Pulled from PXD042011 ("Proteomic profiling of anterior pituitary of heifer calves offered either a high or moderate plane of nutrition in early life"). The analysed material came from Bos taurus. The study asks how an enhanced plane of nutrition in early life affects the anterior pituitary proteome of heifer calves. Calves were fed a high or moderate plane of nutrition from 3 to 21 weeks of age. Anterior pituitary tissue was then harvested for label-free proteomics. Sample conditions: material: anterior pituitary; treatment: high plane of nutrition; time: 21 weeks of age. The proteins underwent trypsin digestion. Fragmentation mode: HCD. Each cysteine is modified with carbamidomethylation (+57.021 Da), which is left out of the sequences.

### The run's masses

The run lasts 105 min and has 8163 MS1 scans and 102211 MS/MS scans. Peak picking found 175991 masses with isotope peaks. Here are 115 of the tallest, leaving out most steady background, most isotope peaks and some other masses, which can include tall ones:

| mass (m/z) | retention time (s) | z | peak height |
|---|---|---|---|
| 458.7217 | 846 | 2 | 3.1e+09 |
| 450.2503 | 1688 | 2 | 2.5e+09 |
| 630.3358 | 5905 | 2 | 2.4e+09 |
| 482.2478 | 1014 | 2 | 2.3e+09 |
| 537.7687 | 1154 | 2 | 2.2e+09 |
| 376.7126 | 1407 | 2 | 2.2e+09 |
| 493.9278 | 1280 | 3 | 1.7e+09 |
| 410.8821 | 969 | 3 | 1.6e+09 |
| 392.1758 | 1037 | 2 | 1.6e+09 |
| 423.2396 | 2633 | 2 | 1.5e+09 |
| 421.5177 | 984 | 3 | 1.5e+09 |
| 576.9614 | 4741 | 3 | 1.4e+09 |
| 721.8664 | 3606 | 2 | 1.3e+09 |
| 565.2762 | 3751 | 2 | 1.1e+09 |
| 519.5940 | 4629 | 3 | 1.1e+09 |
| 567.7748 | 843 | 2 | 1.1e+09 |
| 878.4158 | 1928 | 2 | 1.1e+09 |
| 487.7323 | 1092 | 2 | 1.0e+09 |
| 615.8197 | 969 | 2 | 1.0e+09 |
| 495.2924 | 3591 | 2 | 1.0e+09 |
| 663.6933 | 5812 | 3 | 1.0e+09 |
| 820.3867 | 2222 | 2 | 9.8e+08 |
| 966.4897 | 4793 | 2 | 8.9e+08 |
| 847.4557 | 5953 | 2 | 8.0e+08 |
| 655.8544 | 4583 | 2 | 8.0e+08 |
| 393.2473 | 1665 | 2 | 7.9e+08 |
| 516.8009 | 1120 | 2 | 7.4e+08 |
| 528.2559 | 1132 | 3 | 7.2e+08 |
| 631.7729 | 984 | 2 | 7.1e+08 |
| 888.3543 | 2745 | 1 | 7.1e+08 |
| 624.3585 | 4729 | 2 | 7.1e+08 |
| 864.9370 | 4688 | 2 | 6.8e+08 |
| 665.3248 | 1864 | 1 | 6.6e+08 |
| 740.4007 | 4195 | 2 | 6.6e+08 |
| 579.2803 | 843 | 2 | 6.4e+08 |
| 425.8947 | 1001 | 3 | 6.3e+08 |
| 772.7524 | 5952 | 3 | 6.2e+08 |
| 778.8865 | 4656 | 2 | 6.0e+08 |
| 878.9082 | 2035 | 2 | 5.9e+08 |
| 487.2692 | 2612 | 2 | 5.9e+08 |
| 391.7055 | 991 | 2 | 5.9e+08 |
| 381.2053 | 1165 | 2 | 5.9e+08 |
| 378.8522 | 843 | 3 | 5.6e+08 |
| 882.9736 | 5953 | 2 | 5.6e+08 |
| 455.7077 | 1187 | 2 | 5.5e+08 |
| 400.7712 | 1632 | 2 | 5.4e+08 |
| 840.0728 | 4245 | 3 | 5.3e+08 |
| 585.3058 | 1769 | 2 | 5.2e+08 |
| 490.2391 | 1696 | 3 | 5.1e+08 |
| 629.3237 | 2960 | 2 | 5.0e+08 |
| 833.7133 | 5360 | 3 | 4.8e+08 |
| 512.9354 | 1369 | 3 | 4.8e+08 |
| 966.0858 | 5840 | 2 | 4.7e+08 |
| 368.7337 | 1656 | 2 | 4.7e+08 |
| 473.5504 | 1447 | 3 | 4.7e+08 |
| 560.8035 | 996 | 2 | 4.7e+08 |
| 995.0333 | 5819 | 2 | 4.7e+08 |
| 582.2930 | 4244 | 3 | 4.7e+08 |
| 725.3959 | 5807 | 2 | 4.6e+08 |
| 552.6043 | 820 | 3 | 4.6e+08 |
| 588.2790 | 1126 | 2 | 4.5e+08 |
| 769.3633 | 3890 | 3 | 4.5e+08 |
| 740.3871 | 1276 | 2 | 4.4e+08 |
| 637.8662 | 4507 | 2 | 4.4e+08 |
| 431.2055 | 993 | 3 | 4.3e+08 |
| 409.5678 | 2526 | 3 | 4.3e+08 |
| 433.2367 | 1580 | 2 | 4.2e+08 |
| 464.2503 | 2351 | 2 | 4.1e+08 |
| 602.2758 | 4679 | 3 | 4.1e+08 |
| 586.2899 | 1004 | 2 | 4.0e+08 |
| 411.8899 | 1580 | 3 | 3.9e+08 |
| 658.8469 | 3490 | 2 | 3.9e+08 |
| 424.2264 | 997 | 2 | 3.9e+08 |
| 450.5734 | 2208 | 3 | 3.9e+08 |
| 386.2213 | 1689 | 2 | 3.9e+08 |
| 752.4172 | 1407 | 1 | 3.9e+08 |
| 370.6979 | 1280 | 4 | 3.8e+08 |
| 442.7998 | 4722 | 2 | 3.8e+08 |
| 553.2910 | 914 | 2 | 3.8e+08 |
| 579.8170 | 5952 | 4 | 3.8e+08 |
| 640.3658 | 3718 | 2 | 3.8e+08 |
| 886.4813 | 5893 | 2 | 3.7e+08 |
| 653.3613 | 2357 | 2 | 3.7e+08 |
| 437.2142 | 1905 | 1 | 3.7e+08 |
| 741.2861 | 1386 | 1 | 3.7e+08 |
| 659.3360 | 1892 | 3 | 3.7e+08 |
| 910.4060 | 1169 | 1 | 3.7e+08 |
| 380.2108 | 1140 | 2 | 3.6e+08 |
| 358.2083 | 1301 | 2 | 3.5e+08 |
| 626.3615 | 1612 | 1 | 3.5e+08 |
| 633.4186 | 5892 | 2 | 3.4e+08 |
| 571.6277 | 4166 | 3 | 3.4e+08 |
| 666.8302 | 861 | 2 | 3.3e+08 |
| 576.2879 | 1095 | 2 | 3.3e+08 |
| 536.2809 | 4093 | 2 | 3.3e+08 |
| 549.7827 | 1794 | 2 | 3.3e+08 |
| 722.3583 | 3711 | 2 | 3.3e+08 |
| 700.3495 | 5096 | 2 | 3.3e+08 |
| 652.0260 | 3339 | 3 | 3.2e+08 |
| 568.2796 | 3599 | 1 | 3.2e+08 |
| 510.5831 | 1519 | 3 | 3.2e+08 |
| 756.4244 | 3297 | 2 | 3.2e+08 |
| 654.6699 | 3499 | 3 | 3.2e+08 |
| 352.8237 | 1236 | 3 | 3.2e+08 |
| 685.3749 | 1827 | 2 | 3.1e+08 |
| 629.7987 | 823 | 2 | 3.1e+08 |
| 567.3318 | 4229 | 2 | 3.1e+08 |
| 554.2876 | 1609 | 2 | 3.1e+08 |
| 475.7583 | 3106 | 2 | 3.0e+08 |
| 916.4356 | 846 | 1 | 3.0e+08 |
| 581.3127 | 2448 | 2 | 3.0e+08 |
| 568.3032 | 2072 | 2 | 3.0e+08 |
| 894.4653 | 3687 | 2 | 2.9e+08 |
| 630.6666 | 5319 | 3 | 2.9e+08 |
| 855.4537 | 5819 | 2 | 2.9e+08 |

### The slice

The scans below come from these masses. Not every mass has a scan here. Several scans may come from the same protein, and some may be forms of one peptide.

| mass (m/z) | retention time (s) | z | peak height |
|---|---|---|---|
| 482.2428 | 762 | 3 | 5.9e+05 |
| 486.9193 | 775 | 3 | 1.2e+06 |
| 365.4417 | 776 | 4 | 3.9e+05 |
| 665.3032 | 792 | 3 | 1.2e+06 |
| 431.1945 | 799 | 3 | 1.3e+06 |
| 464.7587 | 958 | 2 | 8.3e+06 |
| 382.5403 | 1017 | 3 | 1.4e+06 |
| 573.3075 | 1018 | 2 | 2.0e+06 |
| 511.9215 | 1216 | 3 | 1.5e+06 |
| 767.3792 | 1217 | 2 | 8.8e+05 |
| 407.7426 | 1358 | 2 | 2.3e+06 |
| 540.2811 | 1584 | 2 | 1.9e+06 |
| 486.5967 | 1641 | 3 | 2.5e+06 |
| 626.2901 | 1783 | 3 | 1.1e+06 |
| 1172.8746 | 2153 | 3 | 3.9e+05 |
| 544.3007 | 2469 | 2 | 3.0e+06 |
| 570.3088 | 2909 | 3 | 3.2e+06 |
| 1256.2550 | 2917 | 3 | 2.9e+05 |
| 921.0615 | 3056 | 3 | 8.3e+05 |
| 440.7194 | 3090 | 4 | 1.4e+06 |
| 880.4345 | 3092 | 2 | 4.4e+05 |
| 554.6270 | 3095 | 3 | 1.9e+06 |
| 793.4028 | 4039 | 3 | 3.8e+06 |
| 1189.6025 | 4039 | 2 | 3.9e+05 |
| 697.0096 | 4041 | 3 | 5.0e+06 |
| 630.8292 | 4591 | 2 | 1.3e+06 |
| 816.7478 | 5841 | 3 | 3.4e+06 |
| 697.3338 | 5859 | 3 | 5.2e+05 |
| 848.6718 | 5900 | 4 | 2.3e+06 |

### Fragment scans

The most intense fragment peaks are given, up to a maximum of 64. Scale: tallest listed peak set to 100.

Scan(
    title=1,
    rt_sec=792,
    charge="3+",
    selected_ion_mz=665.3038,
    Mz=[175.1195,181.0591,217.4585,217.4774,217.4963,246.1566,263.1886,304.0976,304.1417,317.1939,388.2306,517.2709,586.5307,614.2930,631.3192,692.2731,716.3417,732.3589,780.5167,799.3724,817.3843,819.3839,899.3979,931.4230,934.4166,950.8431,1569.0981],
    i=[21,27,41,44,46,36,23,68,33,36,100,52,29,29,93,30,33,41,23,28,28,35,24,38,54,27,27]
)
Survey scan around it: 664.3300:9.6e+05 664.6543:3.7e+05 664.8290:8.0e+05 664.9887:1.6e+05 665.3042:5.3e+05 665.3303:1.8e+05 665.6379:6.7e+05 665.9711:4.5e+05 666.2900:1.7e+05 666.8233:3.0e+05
Suggested sequence: KIEESETNEDSTNEAAAR
Match confidence: 99%
Other candidates: none in contention
From: Oxidation resistance protein 1 (OXR1, A5PKL1)
Peak assignments:
* 388.23 = y4
* 631.32 = y6
* 934.42 = y9
* 517.27 = y5
* 732.36 = y7
* 931.42 = b8
* 317.19 = y3
* 246.16 = y2
* 819.38 = y8
* 716.34 = b6
* 614.29 = y6-17
* 799.37 = b7-18
* 817.38 = b7
* 175.12 = y1

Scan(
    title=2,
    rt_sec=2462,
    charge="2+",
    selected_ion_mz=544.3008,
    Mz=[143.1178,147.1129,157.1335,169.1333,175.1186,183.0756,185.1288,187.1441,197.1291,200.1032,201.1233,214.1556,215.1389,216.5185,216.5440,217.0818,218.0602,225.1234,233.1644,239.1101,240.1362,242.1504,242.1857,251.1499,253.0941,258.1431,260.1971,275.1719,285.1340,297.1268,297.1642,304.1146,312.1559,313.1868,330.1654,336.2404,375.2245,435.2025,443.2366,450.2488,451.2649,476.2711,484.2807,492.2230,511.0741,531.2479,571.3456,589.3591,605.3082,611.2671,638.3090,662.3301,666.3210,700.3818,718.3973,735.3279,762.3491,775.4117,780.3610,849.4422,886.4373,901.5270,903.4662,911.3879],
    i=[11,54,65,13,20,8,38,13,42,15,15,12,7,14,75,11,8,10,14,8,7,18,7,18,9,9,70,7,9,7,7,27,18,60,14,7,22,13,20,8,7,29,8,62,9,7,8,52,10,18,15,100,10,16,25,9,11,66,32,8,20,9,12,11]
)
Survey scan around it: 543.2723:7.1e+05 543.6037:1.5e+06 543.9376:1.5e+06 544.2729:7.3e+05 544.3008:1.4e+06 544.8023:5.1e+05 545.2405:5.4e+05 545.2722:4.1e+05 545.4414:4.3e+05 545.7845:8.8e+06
Suggested sequence: ALQLGLGCQK
Match confidence: 99%
Other candidates: none in contention
From: N-acyl-aliphatic-L-amino acid amidohydrolase (ACY1, F6REA4)
Peak assignments:
* 662.33 = y6
* 775.41 = y7
* 157.13 = a2
* 492.22 = y4
* 313.19 = b3
* 147.11 = y1
* 185.13 = b2
* 886.44 = y8-17
* 435.20 = y3
* 903.47 = y8
* 605.31 = y5
* 258.14 = y2-17
* 275.17 = y2

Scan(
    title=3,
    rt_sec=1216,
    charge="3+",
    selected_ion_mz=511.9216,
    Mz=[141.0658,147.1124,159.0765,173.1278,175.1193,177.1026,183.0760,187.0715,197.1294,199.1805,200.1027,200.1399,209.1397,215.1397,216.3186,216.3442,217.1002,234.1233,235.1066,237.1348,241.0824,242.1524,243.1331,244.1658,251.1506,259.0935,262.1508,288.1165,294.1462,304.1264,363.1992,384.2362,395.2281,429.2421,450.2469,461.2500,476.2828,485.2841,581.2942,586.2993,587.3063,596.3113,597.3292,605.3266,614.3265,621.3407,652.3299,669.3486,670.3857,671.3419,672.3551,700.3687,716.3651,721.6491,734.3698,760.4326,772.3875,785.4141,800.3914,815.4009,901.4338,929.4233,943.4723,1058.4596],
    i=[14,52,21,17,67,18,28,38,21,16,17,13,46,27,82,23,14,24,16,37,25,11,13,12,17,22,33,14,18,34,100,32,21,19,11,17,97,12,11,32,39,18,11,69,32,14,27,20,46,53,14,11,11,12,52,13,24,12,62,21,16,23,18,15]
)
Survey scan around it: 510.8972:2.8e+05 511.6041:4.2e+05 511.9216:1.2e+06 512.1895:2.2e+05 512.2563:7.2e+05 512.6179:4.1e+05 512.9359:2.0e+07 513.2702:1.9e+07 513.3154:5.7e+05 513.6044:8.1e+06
Suggested sequence: RNLETGEEELTSR
Match confidence: 99%
Other candidates: none in contention
From: Serine/threonine-protein phosphatase PGAM5, mitochondrial (PGAM5, E1BIE7)
Peak assignments:
* 363.20 = y3
* 476.28 = y4
* 605.33 = y5
* 175.12 = y1
* 800.39 = b7
* 671.34 = b6
* 734.37 = y6
* 262.15 = y2
* 614.33 = b5
* 384.24 = b3
* 596.31 = b5-18
* 716.37 = y6-18

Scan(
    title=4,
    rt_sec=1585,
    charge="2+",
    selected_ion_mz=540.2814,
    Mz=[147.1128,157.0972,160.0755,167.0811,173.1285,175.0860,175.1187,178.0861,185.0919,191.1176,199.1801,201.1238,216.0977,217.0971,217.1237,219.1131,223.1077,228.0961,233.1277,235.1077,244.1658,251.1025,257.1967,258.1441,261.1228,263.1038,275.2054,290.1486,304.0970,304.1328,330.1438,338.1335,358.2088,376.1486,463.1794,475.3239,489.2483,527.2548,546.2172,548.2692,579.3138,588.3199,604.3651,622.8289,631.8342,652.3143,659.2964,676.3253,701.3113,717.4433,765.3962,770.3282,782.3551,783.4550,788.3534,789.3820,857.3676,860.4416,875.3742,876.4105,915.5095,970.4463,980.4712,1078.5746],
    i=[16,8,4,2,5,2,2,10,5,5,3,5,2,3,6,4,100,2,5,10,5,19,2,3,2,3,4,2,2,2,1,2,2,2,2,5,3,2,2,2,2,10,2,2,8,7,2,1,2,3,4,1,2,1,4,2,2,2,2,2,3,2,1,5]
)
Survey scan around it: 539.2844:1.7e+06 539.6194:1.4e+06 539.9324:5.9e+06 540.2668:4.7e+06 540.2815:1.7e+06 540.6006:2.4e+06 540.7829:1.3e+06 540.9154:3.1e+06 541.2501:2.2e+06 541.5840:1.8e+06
Suggested sequence: VSQLYMNPK
Match confidence: 90%
Other candidates: none in contention
From: Glycogen phosphorylase, liver form (PYGL, Q0VCM4)
Peak assignments:
* 147.11 = y1
* 652.31 = y5
* 244.17 = y2
* 765.40 = y6
* 489.25 = y4
* 358.21 = y3

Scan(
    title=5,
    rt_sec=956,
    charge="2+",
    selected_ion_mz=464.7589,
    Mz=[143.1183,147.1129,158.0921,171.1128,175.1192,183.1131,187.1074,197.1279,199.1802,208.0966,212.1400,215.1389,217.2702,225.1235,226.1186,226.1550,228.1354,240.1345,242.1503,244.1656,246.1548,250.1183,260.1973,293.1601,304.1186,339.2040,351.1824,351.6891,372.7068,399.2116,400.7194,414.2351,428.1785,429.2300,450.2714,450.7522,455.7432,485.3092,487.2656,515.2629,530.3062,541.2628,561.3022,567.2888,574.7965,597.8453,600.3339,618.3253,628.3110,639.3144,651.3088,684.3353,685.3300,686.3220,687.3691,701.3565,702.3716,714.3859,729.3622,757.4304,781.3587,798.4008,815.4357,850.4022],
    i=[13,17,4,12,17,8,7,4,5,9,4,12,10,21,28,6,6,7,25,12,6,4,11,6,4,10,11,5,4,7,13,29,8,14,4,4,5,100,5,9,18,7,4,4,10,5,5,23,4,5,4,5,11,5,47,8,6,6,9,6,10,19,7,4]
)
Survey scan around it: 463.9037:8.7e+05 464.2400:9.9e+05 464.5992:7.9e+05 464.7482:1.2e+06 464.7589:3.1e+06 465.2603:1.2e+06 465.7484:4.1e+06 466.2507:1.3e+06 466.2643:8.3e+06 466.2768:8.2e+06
Suggested sequence: LQSDPQLK
Match confidence: 99%
Other candidates: none in contention
From: N-acyl-aliphatic-L-amino acid amidohydrolase (ACY1, F6REA4)
Peak assignments:
* 485.31 = y4
* 687.37 = y6
* 242.15 = b2
* 225.12 = b2-17
* 798.40 = y7-17
* 147.11 = y1
* 260.20 = y2
* 339.20 = int. PQL
* 428.18 = int. QSDP
* 399.21 = y7-18(2+)
* 541.26 = b5
* 600.33 = y5
* 651.31 = b6-18

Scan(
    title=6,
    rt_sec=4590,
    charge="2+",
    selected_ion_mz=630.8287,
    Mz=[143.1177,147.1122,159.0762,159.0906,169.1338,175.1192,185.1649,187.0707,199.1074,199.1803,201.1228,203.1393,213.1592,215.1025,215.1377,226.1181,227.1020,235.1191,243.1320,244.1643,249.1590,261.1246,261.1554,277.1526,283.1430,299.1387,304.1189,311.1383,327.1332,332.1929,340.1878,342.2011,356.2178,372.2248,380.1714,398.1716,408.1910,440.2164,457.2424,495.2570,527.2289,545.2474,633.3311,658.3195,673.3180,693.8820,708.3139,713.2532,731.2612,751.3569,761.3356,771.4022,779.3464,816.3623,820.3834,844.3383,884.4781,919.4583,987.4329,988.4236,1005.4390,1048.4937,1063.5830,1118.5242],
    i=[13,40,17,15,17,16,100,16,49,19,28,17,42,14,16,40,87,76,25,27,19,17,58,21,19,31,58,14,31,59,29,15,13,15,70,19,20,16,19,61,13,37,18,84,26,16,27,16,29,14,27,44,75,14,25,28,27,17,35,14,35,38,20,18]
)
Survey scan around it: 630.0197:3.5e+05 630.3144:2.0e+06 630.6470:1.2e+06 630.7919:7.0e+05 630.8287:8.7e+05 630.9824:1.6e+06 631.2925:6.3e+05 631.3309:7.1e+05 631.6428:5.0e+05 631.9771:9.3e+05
Suggested sequence: IVEVFSEYFK
Match confidence: 99%
Other candidates: none in contention
From: AP-1 complex subunit mu-2 (AP1M2, Q3SYW1)
Peak assignments:
* 185.16 = a2
* 213.16 = b2
* 147.11 = y1
* 1048.49 = y8
* 673.32 = y5
* 820.38 = y6
* 277.15 = y2-17
* 457.24 = y3
* 919.46 = y7
* 440.22 = y3-17
* 342.20 = b3
Probably mixed in: HPYFYAPELLYYANK [z=3] - b2 235.12, y2 261.16, y3 332.19, y4 495.26, b4 545.25, y5 658.32, b5 708.31, y6 771.40, b6 779.35, y7 884.48, b8 1005.44, b9 1118.52

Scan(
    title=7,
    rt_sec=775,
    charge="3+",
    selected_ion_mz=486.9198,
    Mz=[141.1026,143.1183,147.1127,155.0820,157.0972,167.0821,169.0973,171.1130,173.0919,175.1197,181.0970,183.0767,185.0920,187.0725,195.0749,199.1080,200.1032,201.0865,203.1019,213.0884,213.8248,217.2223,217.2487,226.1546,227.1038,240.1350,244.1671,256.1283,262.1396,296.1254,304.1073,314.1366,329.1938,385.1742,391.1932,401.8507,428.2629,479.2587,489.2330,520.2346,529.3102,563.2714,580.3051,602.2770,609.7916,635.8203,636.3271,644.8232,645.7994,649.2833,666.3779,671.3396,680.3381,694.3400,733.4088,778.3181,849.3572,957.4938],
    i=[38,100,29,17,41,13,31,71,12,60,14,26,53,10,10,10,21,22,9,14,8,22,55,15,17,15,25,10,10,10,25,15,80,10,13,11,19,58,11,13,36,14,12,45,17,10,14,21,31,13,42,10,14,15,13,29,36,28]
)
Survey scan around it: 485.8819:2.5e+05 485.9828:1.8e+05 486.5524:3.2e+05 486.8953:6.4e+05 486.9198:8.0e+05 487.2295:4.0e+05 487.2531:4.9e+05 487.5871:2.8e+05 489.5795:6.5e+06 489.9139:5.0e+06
Suggested sequence: VAETTPGHHTVPGR
Match confidence: 99%
Other candidates: none in contention
From: Pericentriolar material 1 (PCM1, A0A3Q1LX22)
Peak assignments:
* 143.12 = a2
* 329.19 = y3
* 171.11 = b2
* 175.12 = y1
* 479.26 = y9(2+)
* 666.38 = y6
* 529.31 = y5
* 957.49 = y9
* 644.82 = y12(2+)
* 428.26 = y4
* 680.34 = y13(2+)
* 636.33 = y12-18(2+)+i
* 580.31 = y11(2+)
* 671.34 = y13-18(2+)
* 635.82 = y12-18(2+)
Probably mixed in: APSPEKAEEESER [z=3] - b2 169.10, b3 256.13, y3 391.19, y4 520.23, y5 649.28, y6 778.32, y7 849.36

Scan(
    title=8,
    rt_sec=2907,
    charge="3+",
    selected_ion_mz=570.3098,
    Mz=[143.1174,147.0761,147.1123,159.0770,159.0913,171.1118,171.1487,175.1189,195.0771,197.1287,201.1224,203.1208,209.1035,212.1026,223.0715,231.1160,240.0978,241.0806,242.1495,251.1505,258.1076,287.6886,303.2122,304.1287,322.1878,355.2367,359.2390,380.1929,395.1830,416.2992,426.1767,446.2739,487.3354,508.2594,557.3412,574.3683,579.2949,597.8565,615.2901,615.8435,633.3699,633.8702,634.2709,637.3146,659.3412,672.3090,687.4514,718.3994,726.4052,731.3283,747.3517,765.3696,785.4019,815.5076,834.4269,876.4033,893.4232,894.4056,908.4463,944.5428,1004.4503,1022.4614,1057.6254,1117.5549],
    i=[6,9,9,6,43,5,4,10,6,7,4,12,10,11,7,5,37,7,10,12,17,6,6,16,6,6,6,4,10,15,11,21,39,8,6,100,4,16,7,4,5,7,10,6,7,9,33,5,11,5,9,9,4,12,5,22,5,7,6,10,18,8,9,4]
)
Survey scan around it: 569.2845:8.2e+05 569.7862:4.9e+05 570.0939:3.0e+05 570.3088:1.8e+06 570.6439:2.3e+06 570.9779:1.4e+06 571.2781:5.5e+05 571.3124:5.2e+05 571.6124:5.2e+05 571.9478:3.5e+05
Suggested sequence: EQWAHLEQLSAIRK
Match confidence: 99%
Other candidates: none in contention
From: Spectrin beta chain (SPTBN1, A0A3Q1MXU7)
Peak assignments:
* 574.37 = y5
* 159.09 = immonium W
* 487.34 = y4
* 240.10 = b2-18
* 687.45 = y6
* 876.40 = b7-18
* 1004.45 = b8-18
* 258.11 = b2
* 597.86 = y10(2+)
* 416.30 = y3
* 815.51 = y7
* 251.15 = int. HL
* 726.41 = y12(2+)
* 426.18 = b3-18
* 209.10 = int. AH
* 395.18 = int. WAH
* 634.27 = b5-18
* 944.54 = y8
* 242.15 = int. QL
* 1057.63 = y9
* 747.35 = b6-18
* 147.11 = y1
* 765.37 = b6
* 1022.46 = b8
* 241.08 = b2-17
* 633.87 = y11(2+)+i
* 894.41 = b7
* 322.19 = int. AHL
* 303.21 = y2
* 557.34 = y5-17
* 159.08 = int. SA
* 287.69 = y5(2+)
* 633.37 = y11(2+)
* 1117.55 = b9-18
* 201.12 = int. LS
* 380.19 = int. HLE

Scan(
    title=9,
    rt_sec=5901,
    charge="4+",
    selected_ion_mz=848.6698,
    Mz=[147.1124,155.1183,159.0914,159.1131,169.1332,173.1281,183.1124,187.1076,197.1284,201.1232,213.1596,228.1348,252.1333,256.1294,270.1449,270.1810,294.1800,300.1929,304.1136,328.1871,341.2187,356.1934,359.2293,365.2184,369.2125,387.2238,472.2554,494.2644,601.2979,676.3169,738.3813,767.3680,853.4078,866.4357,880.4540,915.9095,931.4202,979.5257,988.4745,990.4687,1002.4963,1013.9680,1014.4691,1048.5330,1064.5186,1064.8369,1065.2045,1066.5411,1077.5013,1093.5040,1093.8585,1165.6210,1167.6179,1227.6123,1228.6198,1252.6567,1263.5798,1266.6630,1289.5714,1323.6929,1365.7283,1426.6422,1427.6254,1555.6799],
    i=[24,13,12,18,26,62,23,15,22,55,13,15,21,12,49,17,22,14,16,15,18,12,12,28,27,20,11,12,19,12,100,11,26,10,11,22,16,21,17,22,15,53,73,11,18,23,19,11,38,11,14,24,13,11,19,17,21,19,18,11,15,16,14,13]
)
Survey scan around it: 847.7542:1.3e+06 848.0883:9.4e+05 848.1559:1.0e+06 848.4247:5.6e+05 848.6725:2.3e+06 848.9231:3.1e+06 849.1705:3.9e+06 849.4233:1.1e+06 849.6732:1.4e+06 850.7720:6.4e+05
Suggested sequence: LSSVLLNSHTDVVPVFQEYWSHDPFEAFK
Match confidence: 99%
Other candidates: none in contention
From: N-acyl-aliphatic-L-amino acid amidohydrolase (ACY1, F6REA4)
Peak assignments:
* 738.38 = y6
* 1014.47 = y16(2+)+i
* 173.13 = a2
* 201.12 = b2
* 1013.97 = y16(2+)
* 270.14 = b3-18
* 1077.50 = y9
* 365.22 = y3
* 369.21 = b4-18
* 169.13 = int. VP-28
* 853.41 = y7
* 147.11 = y1
* 183.11 = y3(2+)
* 915.91 = y14(2+)
* 294.18 = y2
* 197.13 = int. VP
* 990.47 = y8
* 1263.58 = y10
* 387.22 = b4
* 601.30 = int. PVFQE
* 1266.66 = b12
* 1064.52 = y27(3+)
* 159.11 = int. SV-28
* 341.22 = int. LLN
* 1426.64 = y11
* 187.11 = int. SV
* 1365.73 = b13
* 228.13 = int. LN
* 1002.50 = y25(3+)
* 300.19 = int. SVL
* 213.16 = int. VL
* 1555.68 = y12
* 676.32 = y16(3+)
* 159.09 = immonium W
* 359.23 = a4
* 494.26 = y4
* 472.26 = int. PVFQ

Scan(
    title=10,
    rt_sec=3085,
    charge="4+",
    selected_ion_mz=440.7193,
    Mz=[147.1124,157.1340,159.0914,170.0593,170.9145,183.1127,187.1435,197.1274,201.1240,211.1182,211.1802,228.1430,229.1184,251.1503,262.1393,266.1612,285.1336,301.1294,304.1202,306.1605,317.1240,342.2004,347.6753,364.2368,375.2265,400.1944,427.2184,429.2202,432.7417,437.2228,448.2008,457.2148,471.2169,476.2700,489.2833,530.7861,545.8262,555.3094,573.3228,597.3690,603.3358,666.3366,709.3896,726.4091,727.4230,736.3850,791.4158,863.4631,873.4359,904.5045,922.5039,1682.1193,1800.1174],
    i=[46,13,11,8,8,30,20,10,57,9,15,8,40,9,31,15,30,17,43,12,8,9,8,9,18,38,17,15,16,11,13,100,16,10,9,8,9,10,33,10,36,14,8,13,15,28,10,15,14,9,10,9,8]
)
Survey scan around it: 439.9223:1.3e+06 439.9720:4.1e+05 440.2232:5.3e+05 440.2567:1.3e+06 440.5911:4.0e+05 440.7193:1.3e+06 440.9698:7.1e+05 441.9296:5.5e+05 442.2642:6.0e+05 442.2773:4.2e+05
Suggested sequence: ARGDGPWFHYPTIDK
Match confidence: 99%
Other candidates: none in contention
From: NADH dehydrogenase [ubiquinone] 1 beta subcomplex subunit 5, mitochondrial (NDUFB5, Q02380)
Peak assignments:
* 457.21 = b5
* 147.11 = y1
* 400.19 = b4
* 573.32 = y5
* 262.14 = y2
* 736.39 = y6
* 375.23 = y3
* 427.22 = int. PTID
* 429.22 = a5
* 873.44 = y7
* 437.22 = y7(2+)
* 159.09 = immonium W
* 476.27 = y4
* 555.31 = y5-18
* 211.12 = b2-17
* 228.14 = b2

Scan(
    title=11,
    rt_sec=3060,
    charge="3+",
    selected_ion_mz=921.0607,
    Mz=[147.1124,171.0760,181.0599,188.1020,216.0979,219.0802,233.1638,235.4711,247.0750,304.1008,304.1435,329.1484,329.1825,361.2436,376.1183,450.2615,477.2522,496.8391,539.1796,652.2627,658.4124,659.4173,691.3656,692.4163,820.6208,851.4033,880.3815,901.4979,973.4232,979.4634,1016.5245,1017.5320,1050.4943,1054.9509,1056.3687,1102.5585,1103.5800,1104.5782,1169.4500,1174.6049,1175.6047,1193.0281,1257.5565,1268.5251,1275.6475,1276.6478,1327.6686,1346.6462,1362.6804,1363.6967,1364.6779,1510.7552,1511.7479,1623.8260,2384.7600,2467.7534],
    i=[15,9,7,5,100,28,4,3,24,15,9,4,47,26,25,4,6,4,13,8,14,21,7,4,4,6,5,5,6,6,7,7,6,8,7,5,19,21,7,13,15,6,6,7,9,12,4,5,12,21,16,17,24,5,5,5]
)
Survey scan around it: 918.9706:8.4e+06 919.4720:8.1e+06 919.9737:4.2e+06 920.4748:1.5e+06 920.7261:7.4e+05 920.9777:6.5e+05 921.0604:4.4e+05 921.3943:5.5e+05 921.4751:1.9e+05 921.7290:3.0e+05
Suggested sequence: DMEYLYGEHWEEQAQCSEATRK at M+1
Match confidence: 99%
Other candidates: none in contention
From: heme oxygenase (biliverdin-producing) (HMOX2, F1MTY9)
Peak assignments:
* 219.08 = a2
* 376.12 = b3
* 247.08 = b2
* 147.11 = y1
* 539.18 = b4
* 1054.95 = y17(2+)
* 652.26 = b5
* 691.37 = y6
* 1193.03 = y19(2+)
* 851.40 = y7
* 979.46 = y8
* 1257.56 = y20(2+)
* 1050.49 = y9
* 973.42 = y16(2+)
* 880.38 = y14(2+)

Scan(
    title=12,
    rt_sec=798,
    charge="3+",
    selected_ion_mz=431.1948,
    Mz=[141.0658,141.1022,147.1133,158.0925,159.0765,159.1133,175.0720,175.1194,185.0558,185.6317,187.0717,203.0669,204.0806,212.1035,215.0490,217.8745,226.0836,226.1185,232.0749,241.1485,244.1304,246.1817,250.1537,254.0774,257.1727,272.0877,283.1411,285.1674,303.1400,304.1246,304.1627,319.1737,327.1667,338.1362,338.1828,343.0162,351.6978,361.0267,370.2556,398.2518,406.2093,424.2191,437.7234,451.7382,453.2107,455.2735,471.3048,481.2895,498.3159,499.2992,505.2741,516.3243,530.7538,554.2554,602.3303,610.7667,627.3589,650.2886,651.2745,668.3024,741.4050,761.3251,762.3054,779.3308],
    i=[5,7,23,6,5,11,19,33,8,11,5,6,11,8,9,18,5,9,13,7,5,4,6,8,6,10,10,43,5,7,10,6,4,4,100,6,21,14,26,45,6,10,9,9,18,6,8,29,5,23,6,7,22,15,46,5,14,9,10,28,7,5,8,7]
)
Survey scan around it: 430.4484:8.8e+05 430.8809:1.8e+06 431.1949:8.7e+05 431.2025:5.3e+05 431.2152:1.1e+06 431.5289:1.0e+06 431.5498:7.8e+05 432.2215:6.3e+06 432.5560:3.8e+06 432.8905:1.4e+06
Suggested sequence: ACADGDLREER
Match confidence: 99%
Other candidates: none in contention
From: Malonate--CoA ligase ACSF3, mitochondrial (ACSF3, Q58DN7)
Peak assignments:
* 175.12 = y1
* 530.75 = y9(2+)
* 351.70 = y5(2+)
* 232.07 = b2
* 204.08 = a2
* 304.16 = y2
* 437.72 = y7(2+)
* 158.09 = y1-17
* 610.77 = y10(2+)

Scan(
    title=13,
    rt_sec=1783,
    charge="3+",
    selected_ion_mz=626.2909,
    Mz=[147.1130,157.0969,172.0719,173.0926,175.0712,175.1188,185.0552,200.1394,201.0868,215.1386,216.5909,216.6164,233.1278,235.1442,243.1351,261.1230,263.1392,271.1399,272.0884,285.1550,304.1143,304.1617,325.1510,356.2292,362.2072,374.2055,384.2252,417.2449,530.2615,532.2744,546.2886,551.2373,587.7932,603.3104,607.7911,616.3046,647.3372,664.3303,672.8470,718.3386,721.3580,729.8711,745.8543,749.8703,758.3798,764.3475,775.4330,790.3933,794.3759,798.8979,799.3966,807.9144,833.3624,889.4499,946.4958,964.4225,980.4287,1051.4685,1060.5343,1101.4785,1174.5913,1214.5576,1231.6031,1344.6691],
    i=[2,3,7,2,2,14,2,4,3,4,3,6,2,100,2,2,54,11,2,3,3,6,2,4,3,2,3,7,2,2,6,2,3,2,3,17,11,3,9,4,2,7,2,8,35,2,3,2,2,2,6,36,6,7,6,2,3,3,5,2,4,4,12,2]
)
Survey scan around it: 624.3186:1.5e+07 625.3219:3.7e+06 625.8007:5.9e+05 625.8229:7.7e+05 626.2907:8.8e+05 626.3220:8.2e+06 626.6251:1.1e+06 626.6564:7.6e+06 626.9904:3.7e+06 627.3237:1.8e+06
Suggested sequence: DSSPYLIHAEGSEENTK
Match confidence: 90%
Other candidates: none in contention
From: Malonate--CoA ligase ACSF3, mitochondrial (ACSF3, Q58DN7)
Peak assignments:
* 758.38 = b7-18
* 1214.56 = y11
* 362.21 = y3
* 664.33 = y12(2+)
* 607.79 = y11(2+)
* 794.38 = y14(2+)
* 764.35 = y7
* 964.42 = y9
* 173.09 = y3-17(2+)
* 185.06 = b2-18
* 272.09 = b3-18
* 745.85 = y13(2+)
* 147.11 = y1
* 175.07 = a2
* 1101.48 = y10
* 551.24 = y10(2+)
Probably mixed in: VYVGNLGNNGNKTELER [z=3] - y1 175.12, b2 263.14, y2 304.16, y3 417.24, y4 546.29, y5 647.34, y6 775.43, y8 946.50, y9 1060.53, y11 1231.60

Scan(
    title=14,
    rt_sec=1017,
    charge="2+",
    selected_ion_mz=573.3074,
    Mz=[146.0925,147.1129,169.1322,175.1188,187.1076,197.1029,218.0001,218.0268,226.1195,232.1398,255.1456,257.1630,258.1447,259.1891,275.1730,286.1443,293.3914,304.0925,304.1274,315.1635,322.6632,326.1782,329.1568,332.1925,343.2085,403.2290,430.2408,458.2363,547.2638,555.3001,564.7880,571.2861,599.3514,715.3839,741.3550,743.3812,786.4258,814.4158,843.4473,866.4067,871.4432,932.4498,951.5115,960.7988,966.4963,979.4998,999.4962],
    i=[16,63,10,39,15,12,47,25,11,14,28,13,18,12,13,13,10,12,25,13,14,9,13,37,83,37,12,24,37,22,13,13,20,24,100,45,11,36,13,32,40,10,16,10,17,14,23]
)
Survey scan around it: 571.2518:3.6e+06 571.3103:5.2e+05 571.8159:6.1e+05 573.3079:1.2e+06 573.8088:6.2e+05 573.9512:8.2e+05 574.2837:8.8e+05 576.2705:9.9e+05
Suggested sequence: GRDAFPVAGQK
Match confidence: 99%
Other candidates: none in contention
From: UV excision repair protein RAD23 homolog A (RAD23A, A3KMV2)
Peak assignments:
* 147.11 = y1
* 743.38 = b7
* 871.44 = b9
* 547.26 = b5
* 403.23 = y4
* 332.19 = y3
* 814.42 = b8
* 715.38 = a7
* 458.24 = y9-17(2+)
* 999.50 = b10
* 599.35 = y6
* 258.14 = y2-17
* 322.66 = b6(2+)
* 257.16 = y2-18
* 275.17 = y2
* 329.16 = b3
* 564.79 = p-17(2+)
* 843.45 = a9
* 315.16 = y3-17
* 197.10 = b2-17
* 786.43 = a8

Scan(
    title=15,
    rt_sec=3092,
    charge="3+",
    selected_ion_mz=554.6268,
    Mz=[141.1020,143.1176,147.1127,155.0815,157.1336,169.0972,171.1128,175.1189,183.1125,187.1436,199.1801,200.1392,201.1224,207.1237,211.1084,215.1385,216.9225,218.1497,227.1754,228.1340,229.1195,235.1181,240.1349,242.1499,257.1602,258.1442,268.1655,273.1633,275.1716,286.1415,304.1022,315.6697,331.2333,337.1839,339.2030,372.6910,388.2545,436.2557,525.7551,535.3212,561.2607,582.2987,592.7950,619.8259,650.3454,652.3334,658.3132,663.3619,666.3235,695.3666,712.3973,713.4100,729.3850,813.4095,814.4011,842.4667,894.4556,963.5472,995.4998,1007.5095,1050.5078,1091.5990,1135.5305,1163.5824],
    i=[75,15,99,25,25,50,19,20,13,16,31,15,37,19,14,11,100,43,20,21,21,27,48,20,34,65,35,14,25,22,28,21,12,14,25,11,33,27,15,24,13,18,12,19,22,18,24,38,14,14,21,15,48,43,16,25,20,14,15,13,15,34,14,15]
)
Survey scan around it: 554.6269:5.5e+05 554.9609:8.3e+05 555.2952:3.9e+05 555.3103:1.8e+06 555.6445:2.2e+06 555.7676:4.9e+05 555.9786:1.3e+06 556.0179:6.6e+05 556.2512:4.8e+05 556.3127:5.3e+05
Suggested sequence: KGDLLNAHYDGFLAK
Match confidence: 99%
Other candidates: none in contention
From: peptidylprolyl isomerase (FKBP7, F6RD06)
Peak assignments:
* 147.11 = y1
* 169.10 = b2-17
* 218.15 = y2
* 813.41 = y7
* 201.12 = y2-17
* 268.17 = y5(2+)
* 535.32 = y5
* 286.14 = int. GDL
* 650.35 = y6
* 712.40 = b7
* 200.14 = y2-18
* 995.50 = b9-17
* 1135.53 = y10
* 666.32 = b12(2+)
* 695.37 = b7-17
* 331.23 = y3
* 592.80 = b11(2+)

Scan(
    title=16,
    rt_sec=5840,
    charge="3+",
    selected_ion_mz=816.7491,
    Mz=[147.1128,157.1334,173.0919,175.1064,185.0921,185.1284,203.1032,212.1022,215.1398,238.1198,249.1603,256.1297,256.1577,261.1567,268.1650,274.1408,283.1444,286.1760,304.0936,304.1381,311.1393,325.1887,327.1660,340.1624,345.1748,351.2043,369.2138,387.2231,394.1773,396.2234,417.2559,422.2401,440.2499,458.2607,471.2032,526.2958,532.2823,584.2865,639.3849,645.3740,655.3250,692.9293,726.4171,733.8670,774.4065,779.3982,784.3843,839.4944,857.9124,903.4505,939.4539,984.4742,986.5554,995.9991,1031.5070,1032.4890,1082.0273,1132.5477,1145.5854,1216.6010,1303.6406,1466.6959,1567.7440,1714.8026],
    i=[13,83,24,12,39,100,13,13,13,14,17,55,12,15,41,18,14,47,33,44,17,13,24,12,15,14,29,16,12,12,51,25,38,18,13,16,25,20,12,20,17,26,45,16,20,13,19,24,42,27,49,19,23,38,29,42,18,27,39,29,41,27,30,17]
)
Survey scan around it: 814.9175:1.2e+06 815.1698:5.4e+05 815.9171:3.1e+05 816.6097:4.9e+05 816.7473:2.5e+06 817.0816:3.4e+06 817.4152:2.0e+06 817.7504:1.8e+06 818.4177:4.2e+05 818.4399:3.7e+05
Suggested sequence: LATTALYFTYSALEEEIDRNK
Match confidence: 99%
Other candidates: none in contention
From: heme oxygenase (biliverdin-producing) (HMOX2, F1MTY9)
Peak assignments:
* 185.13 = b2
* 157.13 = a2
* 256.13 = int. ATT-18
* 417.26 = y3
* 939.45 = y15(2+)
* 286.18 = b3
* 1032.49 = y8
* 857.91 = y14(2+)
* 268.17 = b3-18
* 1303.64 = b12
* 185.09 = int. TT-18
* 1145.59 = b10
* 440.25 = b5-18
* 996.00 = y16(2+)
* 1567.74 = y13
* 369.21 = b4-18
* 1031.51 = y17(2+)
* 1216.60 = y10
* 903.45 = y7
* 1466.70 = y12
* 1132.55 = y19(2+)
* 532.28 = y4
* 173.09 = int. AT
* 645.37 = y5
* 774.41 = y6
* 784.38 = y13(2+)
* 274.14 = int. ATT
* 458.26 = b5
* 1082.03 = y18(2+)
* 1714.80 = y14
* 311.14 = int. YF
* 733.87 = y12(2+)
* 387.22 = b4
* 345.17 = int. ATTA
* 261.16 = y2
* 283.14 = int. YF-28
* 203.10 = int. TT
* 147.11 = y1
* 175.11 = int. TT-28

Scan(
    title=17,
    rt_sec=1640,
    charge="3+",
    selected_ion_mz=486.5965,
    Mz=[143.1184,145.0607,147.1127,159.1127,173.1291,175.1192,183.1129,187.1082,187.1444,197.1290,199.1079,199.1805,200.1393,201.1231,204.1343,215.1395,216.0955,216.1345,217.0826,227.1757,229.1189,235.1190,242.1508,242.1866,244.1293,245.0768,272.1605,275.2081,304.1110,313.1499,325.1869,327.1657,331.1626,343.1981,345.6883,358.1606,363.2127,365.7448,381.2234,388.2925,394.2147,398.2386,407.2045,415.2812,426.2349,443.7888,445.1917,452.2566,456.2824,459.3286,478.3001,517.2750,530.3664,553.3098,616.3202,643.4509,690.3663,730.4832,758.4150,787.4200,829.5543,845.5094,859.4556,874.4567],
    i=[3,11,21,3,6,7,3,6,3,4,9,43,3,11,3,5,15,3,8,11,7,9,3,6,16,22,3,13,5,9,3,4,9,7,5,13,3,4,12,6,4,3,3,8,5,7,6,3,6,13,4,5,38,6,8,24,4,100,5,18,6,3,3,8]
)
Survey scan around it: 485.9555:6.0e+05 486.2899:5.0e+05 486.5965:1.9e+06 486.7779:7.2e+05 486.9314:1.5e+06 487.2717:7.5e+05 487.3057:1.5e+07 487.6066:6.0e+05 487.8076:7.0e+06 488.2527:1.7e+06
Suggested sequence: LLDELSPHTAPHK
Match confidence: 99%
Other candidates: none in contention
From: Ferrochelatase, mitochondrial (FECH, P22600)
Peak assignments:
* 199.18 = a2
* 147.11 = y1
* 787.42 = y7
* 358.16 = int. LDE
* 381.22 = y3
* 227.18 = b2
* 874.46 = y8
* 553.31 = y5
* 445.19 = int. DELS
* 345.69 = y6(2+)
* 394.21 = y7(2+)
* 690.37 = y6
* 452.26 = y4
* 363.21 = y3-18
* 407.20 = int. PHTA
Probably mixed in: SGVSLAALKK [z=2] - b2 145.06, b3 244.13, y2 275.21, b4 331.16, y3 388.29, y4 459.33, y5 530.37, y6 643.45, y7 730.48, y8 829.55

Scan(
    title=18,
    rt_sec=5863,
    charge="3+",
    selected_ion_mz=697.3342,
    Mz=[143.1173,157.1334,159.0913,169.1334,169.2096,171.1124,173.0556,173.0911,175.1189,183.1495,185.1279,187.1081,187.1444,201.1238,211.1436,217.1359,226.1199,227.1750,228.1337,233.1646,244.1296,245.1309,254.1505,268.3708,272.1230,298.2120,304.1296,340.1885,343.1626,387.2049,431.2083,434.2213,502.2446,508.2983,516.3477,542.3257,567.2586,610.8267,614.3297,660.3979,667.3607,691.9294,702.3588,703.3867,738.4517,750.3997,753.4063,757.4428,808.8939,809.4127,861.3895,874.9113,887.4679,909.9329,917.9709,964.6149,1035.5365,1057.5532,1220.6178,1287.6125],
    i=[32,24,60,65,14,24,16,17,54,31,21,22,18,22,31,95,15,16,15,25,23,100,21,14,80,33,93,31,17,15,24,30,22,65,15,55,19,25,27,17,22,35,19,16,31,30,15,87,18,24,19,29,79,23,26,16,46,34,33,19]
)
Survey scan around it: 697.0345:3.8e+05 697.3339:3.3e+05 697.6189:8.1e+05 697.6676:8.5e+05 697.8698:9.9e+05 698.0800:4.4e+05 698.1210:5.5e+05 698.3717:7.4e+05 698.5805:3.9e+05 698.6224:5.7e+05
Suggested sequence: GDVAMSEIDHFMPLLMQR
Match confidence: 99%
Other candidates: none in contention
From: AP-1 complex subunit mu-2 (AP1M2, Q3SYW1)
Peak assignments:
* 757.44 = y6
* 272.12 = b3
* 175.12 = y1
* 1035.54 = y8
* 434.22 = y3
* 244.13 = a3
* 909.93 = y15(2+)
* 1287.61 = y10
* 808.89 = y13(2+)
* 343.16 = b4
* 660.40 = y5
* 173.06 = b2

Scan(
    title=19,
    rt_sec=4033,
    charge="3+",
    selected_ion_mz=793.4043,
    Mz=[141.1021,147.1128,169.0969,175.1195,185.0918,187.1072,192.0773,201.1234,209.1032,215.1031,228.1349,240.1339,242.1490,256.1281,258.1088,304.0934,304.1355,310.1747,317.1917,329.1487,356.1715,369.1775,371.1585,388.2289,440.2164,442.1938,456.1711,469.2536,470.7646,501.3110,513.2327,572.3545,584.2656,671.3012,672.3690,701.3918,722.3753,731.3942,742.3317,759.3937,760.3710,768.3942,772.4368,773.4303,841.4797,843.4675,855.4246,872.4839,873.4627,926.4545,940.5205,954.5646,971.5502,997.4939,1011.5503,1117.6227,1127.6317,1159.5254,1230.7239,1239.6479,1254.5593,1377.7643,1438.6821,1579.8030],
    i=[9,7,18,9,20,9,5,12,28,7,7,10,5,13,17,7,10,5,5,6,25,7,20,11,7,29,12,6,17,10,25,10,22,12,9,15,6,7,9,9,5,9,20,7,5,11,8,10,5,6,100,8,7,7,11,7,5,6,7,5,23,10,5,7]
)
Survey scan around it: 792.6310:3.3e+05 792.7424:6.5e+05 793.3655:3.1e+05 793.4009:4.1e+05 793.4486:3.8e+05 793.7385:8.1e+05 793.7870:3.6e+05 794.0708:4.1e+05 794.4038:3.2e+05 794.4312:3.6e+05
Suggested sequence: (+42.01)-AAADAAASKPNEDLAPAAEALAAAR
Match confidence: 99%
Other candidates: none in contention
From: non-specific serine/threonine protein kinase (TP53RK, A0AAA9TU86)
Peak assignments:
* 940.52 = y10
* 442.19 = b5
* 513.23 = b6
* 1254.56 = b13
* 584.27 = b7
* 772.44 = y8
* 371.16 = b4
* 185.09 = b2
* 169.10 = int. AP
* 258.11 = int. AAD
* 470.76 = y10(2+)
* 701.39 = y7
* 256.13 = b3
* 456.17 = int. PNED
* 671.30 = b8
* 843.47 = y9
* 1011.55 = y11
* 388.23 = y4
* 572.35 = y6
* 240.13 = int. APA
* 501.31 = y5
* 141.10 = int. AP-28
* 175.12 = y1
* 440.22 = b10-17(2+)
* 1579.80 = y16
* 228.13 = a3
* 369.18 = int. PAAE
* 317.19 = y3
* 1438.68 = b15
* 1239.65 = y13

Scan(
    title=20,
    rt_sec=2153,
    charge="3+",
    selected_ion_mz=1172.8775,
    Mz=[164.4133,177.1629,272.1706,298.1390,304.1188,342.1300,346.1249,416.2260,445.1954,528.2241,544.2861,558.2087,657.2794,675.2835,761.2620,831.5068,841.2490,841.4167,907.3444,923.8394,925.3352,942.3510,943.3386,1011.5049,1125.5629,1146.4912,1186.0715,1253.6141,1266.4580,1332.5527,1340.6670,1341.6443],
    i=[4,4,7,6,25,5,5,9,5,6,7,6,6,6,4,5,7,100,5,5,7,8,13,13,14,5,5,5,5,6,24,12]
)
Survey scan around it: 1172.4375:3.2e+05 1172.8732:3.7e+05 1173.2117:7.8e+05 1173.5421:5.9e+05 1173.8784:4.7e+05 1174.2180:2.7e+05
Suggested sequence: VSEETESQQQWDTSKGEQVSQNGLPAEQGSPR
Match confidence: 90%
Other candidates: none in contention
From: Spectrin beta chain (SPTBN1, A0A3Q1MXU7)
Peak assignments:
* 841.42 = y8
* 1340.67 = y13
* 1125.56 = y11
* 1011.50 = y10
* 416.23 = y4
* 272.17 = y2
* 544.29 = y5
* 1332.55 = b11
* 298.14 = b3-18
* 657.28 = b6-18
* 528.22 = b5-18
* 675.28 = b6
* 1253.61 = y12
* 346.12 = int. SEE
* 445.20 = b4
* 1186.07 = y22(2+)
* 1146.49 = b10

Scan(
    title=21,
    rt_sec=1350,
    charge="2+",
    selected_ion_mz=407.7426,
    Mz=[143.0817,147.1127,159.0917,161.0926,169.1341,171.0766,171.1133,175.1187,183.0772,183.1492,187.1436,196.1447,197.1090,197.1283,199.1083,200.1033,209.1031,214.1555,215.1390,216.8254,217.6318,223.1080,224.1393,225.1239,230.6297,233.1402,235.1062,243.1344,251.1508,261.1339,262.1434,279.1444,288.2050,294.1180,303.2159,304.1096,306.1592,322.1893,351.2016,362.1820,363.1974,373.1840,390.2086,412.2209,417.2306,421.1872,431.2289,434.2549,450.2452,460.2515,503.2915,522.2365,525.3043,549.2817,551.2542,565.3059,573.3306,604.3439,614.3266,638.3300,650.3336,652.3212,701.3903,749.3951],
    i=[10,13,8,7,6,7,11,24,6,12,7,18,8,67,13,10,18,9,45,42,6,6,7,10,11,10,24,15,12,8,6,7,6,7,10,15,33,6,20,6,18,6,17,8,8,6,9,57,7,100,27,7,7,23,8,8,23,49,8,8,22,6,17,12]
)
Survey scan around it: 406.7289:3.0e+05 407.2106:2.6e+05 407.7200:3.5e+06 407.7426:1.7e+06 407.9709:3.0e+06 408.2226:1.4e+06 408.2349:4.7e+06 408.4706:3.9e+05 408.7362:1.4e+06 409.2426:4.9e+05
Suggested sequence: LPTISQR
Match confidence: 85%
Other candidates: none in contention
From: Mitochondrial import receptor subunit TOM20 homolog (TOMM20, A6H7B1)
Peak assignments:
* 604.34 = y5
* 503.29 = y4
* 175.12 = y1
* 351.20 = y6(2+)
* 390.21 = y3
* 701.39 = y6
* 183.15 = a2
* 373.18 = y3-17

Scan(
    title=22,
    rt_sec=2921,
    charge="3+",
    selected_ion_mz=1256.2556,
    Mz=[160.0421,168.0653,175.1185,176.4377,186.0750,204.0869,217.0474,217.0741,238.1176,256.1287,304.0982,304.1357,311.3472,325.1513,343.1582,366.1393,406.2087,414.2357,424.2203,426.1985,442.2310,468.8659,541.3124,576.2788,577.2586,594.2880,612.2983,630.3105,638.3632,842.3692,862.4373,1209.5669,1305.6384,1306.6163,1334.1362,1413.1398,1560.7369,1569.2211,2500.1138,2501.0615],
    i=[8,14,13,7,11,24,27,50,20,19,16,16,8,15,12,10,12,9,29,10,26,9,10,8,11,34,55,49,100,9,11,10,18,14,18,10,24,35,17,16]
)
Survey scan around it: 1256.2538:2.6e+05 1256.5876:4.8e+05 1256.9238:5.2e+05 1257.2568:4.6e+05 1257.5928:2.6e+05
Suggested sequence: TSPGTSVPSEASPTATPESSTSFPSAPASGMSHPPPTAR
Match confidence: 60%
Other candidates: none in contention
From: UV excision repair protein RAD23 homolog A (RAD23A, A3KMV2), if the peptide is right
Peak assignments:
* 638.36 = y6
* 612.30 = b7-18
* 630.31 = b7
* 1569.22 = y32(2+)
* 424.22 = int. PSAPA
* 442.23 = int. PGTSV
* 1560.74 = y16
* 238.12 = int. PGT-18
* 256.13 = int. PGT
* 1305.64 = y13
* 325.15 = b4-18
* 175.12 = y1
* 343.16 = b4
* 862.44 = y8
* 426.20 = b5-18
* 541.31 = y5

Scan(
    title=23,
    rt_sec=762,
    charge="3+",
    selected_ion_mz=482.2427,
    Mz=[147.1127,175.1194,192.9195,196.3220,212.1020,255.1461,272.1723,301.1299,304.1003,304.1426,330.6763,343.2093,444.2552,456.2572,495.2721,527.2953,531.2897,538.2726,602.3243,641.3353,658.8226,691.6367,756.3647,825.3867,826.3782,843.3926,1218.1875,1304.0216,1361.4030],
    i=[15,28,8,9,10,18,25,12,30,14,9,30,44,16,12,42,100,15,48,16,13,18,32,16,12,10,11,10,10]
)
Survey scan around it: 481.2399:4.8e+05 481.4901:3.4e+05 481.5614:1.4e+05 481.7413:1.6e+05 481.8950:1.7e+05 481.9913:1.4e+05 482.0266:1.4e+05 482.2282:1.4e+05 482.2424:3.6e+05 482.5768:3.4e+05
Suggested sequence: IRDAANDSASTAPR
Match confidence: 99%
Other candidates: none in contention
From: Oxidation resistance protein 1 (OXR1, A5PKL1)
Peak assignments:
* 531.29 = y5
* 602.32 = y6
* 444.26 = y4
* 527.30 = b5
* 756.36 = b7
* 343.21 = y3
* 175.12 = y1
* 272.17 = y2
* 255.15 = y2-17
* 456.26 = b4
* 641.34 = b6
* 825.39 = b8-18
* 826.38 = b8-17
* 843.39 = b8

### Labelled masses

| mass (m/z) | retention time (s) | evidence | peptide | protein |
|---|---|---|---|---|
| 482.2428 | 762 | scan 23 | IRDAANDSASTAPR | OXR1 |
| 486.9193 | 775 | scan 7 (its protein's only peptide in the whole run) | VAETTPGHHTVPGR | PCM1 (rests on one peptide) |
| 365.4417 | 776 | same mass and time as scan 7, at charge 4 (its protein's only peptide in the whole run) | VAETTPGHHTVPGR | PCM1 (rests on one peptide) |
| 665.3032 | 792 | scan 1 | KIEESETNEDSTNEAAAR | OXR1 |
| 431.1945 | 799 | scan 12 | ACADGDLREER | ACSF3 |
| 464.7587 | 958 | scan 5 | LQSDPQLK | ACY1 |
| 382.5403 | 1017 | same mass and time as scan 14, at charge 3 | GRDAFPVAGQK | RAD23A |
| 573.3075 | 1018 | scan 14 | GRDAFPVAGQK | RAD23A |
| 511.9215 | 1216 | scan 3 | RNLETGEEELTSR | PGAM5 |
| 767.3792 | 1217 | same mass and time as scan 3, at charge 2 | RNLETGEEELTSR | PGAM5 |
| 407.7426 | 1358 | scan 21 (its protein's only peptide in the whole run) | LPTISQR | TOMM20 (rests on one peptide) |
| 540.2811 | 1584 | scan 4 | VSQLYMNPK | PYGL |
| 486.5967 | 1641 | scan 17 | LLDELSPHTAPHK | FECH |
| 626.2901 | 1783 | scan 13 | DSSPYLIHAEGSEENTK | ACSF3 |
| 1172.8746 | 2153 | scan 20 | VSEETESQQQWDTSKGEQVSQNGLPAEQGSPR | SPTBN1 |
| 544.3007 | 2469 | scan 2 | ALQLGLGCQK | ACY1 |
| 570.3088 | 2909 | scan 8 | EQWAHLEQLSAIRK | SPTBN1 |
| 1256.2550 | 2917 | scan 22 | TSPGTSVPSEASPTATPESSTSFPSAPASGMSHPPPTAR (uncertain) | RAD23A, if the peptide is right |
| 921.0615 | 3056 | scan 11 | DMEYLYGEHWEEQAQCSEATRK at M+1 | HMOX2 |
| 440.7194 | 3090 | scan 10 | ARGDGPWFHYPTIDK | NDUFB5 |
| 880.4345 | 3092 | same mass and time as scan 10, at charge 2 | ARGDGPWFHYPTIDK | NDUFB5 |
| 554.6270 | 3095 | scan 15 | KGDLLNAHYDGFLAK | FKBP7 |
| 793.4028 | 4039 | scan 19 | (+42.01)-AAADAAASKPNEDLAPAAEALAAAR | TP53RK |
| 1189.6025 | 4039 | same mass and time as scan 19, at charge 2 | (+42.01)-AAADAAASKPNEDLAPAAEALAAAR | TP53RK |
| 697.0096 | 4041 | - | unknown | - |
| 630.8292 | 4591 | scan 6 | IVEVFSEYFK | AP1M2 |
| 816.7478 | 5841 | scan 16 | LATTALYFTYSALEEEIDRNK | HMOX2 |
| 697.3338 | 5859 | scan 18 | GDVAMSEIDHFMPLLMQR | AP1M2 |
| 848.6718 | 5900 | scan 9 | LSSVLLNSHTDVVPVFQEYWSHDPFEAFK | ACY1 |

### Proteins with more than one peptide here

- Scans 1 and 23: 2 peptides of Oxidation resistance protein 1 (OXR1, A5PKL1). These scans cover residues 316-329 and 631-648 of its 872 residues.
- Scans 2, 5 and 9: 3 peptides of N-acyl-aliphatic-L-amino acid amidohydrolase (ACY1, F6REA4). These scans cover residues 42-51, 72-100 and 237-244 of its 408 residues.
- Scans 6 and 18: 2 peptides of AP-1 complex subunit mu-2 (AP1M2, Q3SYW1). These scans cover residues 23-40 and 87-96 of its 423 residues.
- Scans 8 and 20: 2 peptides of Spectrin beta chain (SPTBN1, A0A3Q1MXU7). These scans cover residues 724-737 and 2108-2139 of its 2363 residues.
- Scans 11 and 16: 2 peptides of heme oxygenase (biliverdin-producing) (HMOX2, F1MTY9). These scans cover residues 89-109 and 132-153 of its 354 residues.
- Scans 12 and 13: 2 peptides of Malonate--CoA ligase ACSF3, mitochondrial (ACSF3, Q58DN7). These scans cover residues 88-98 and 397-413 of its 586 residues.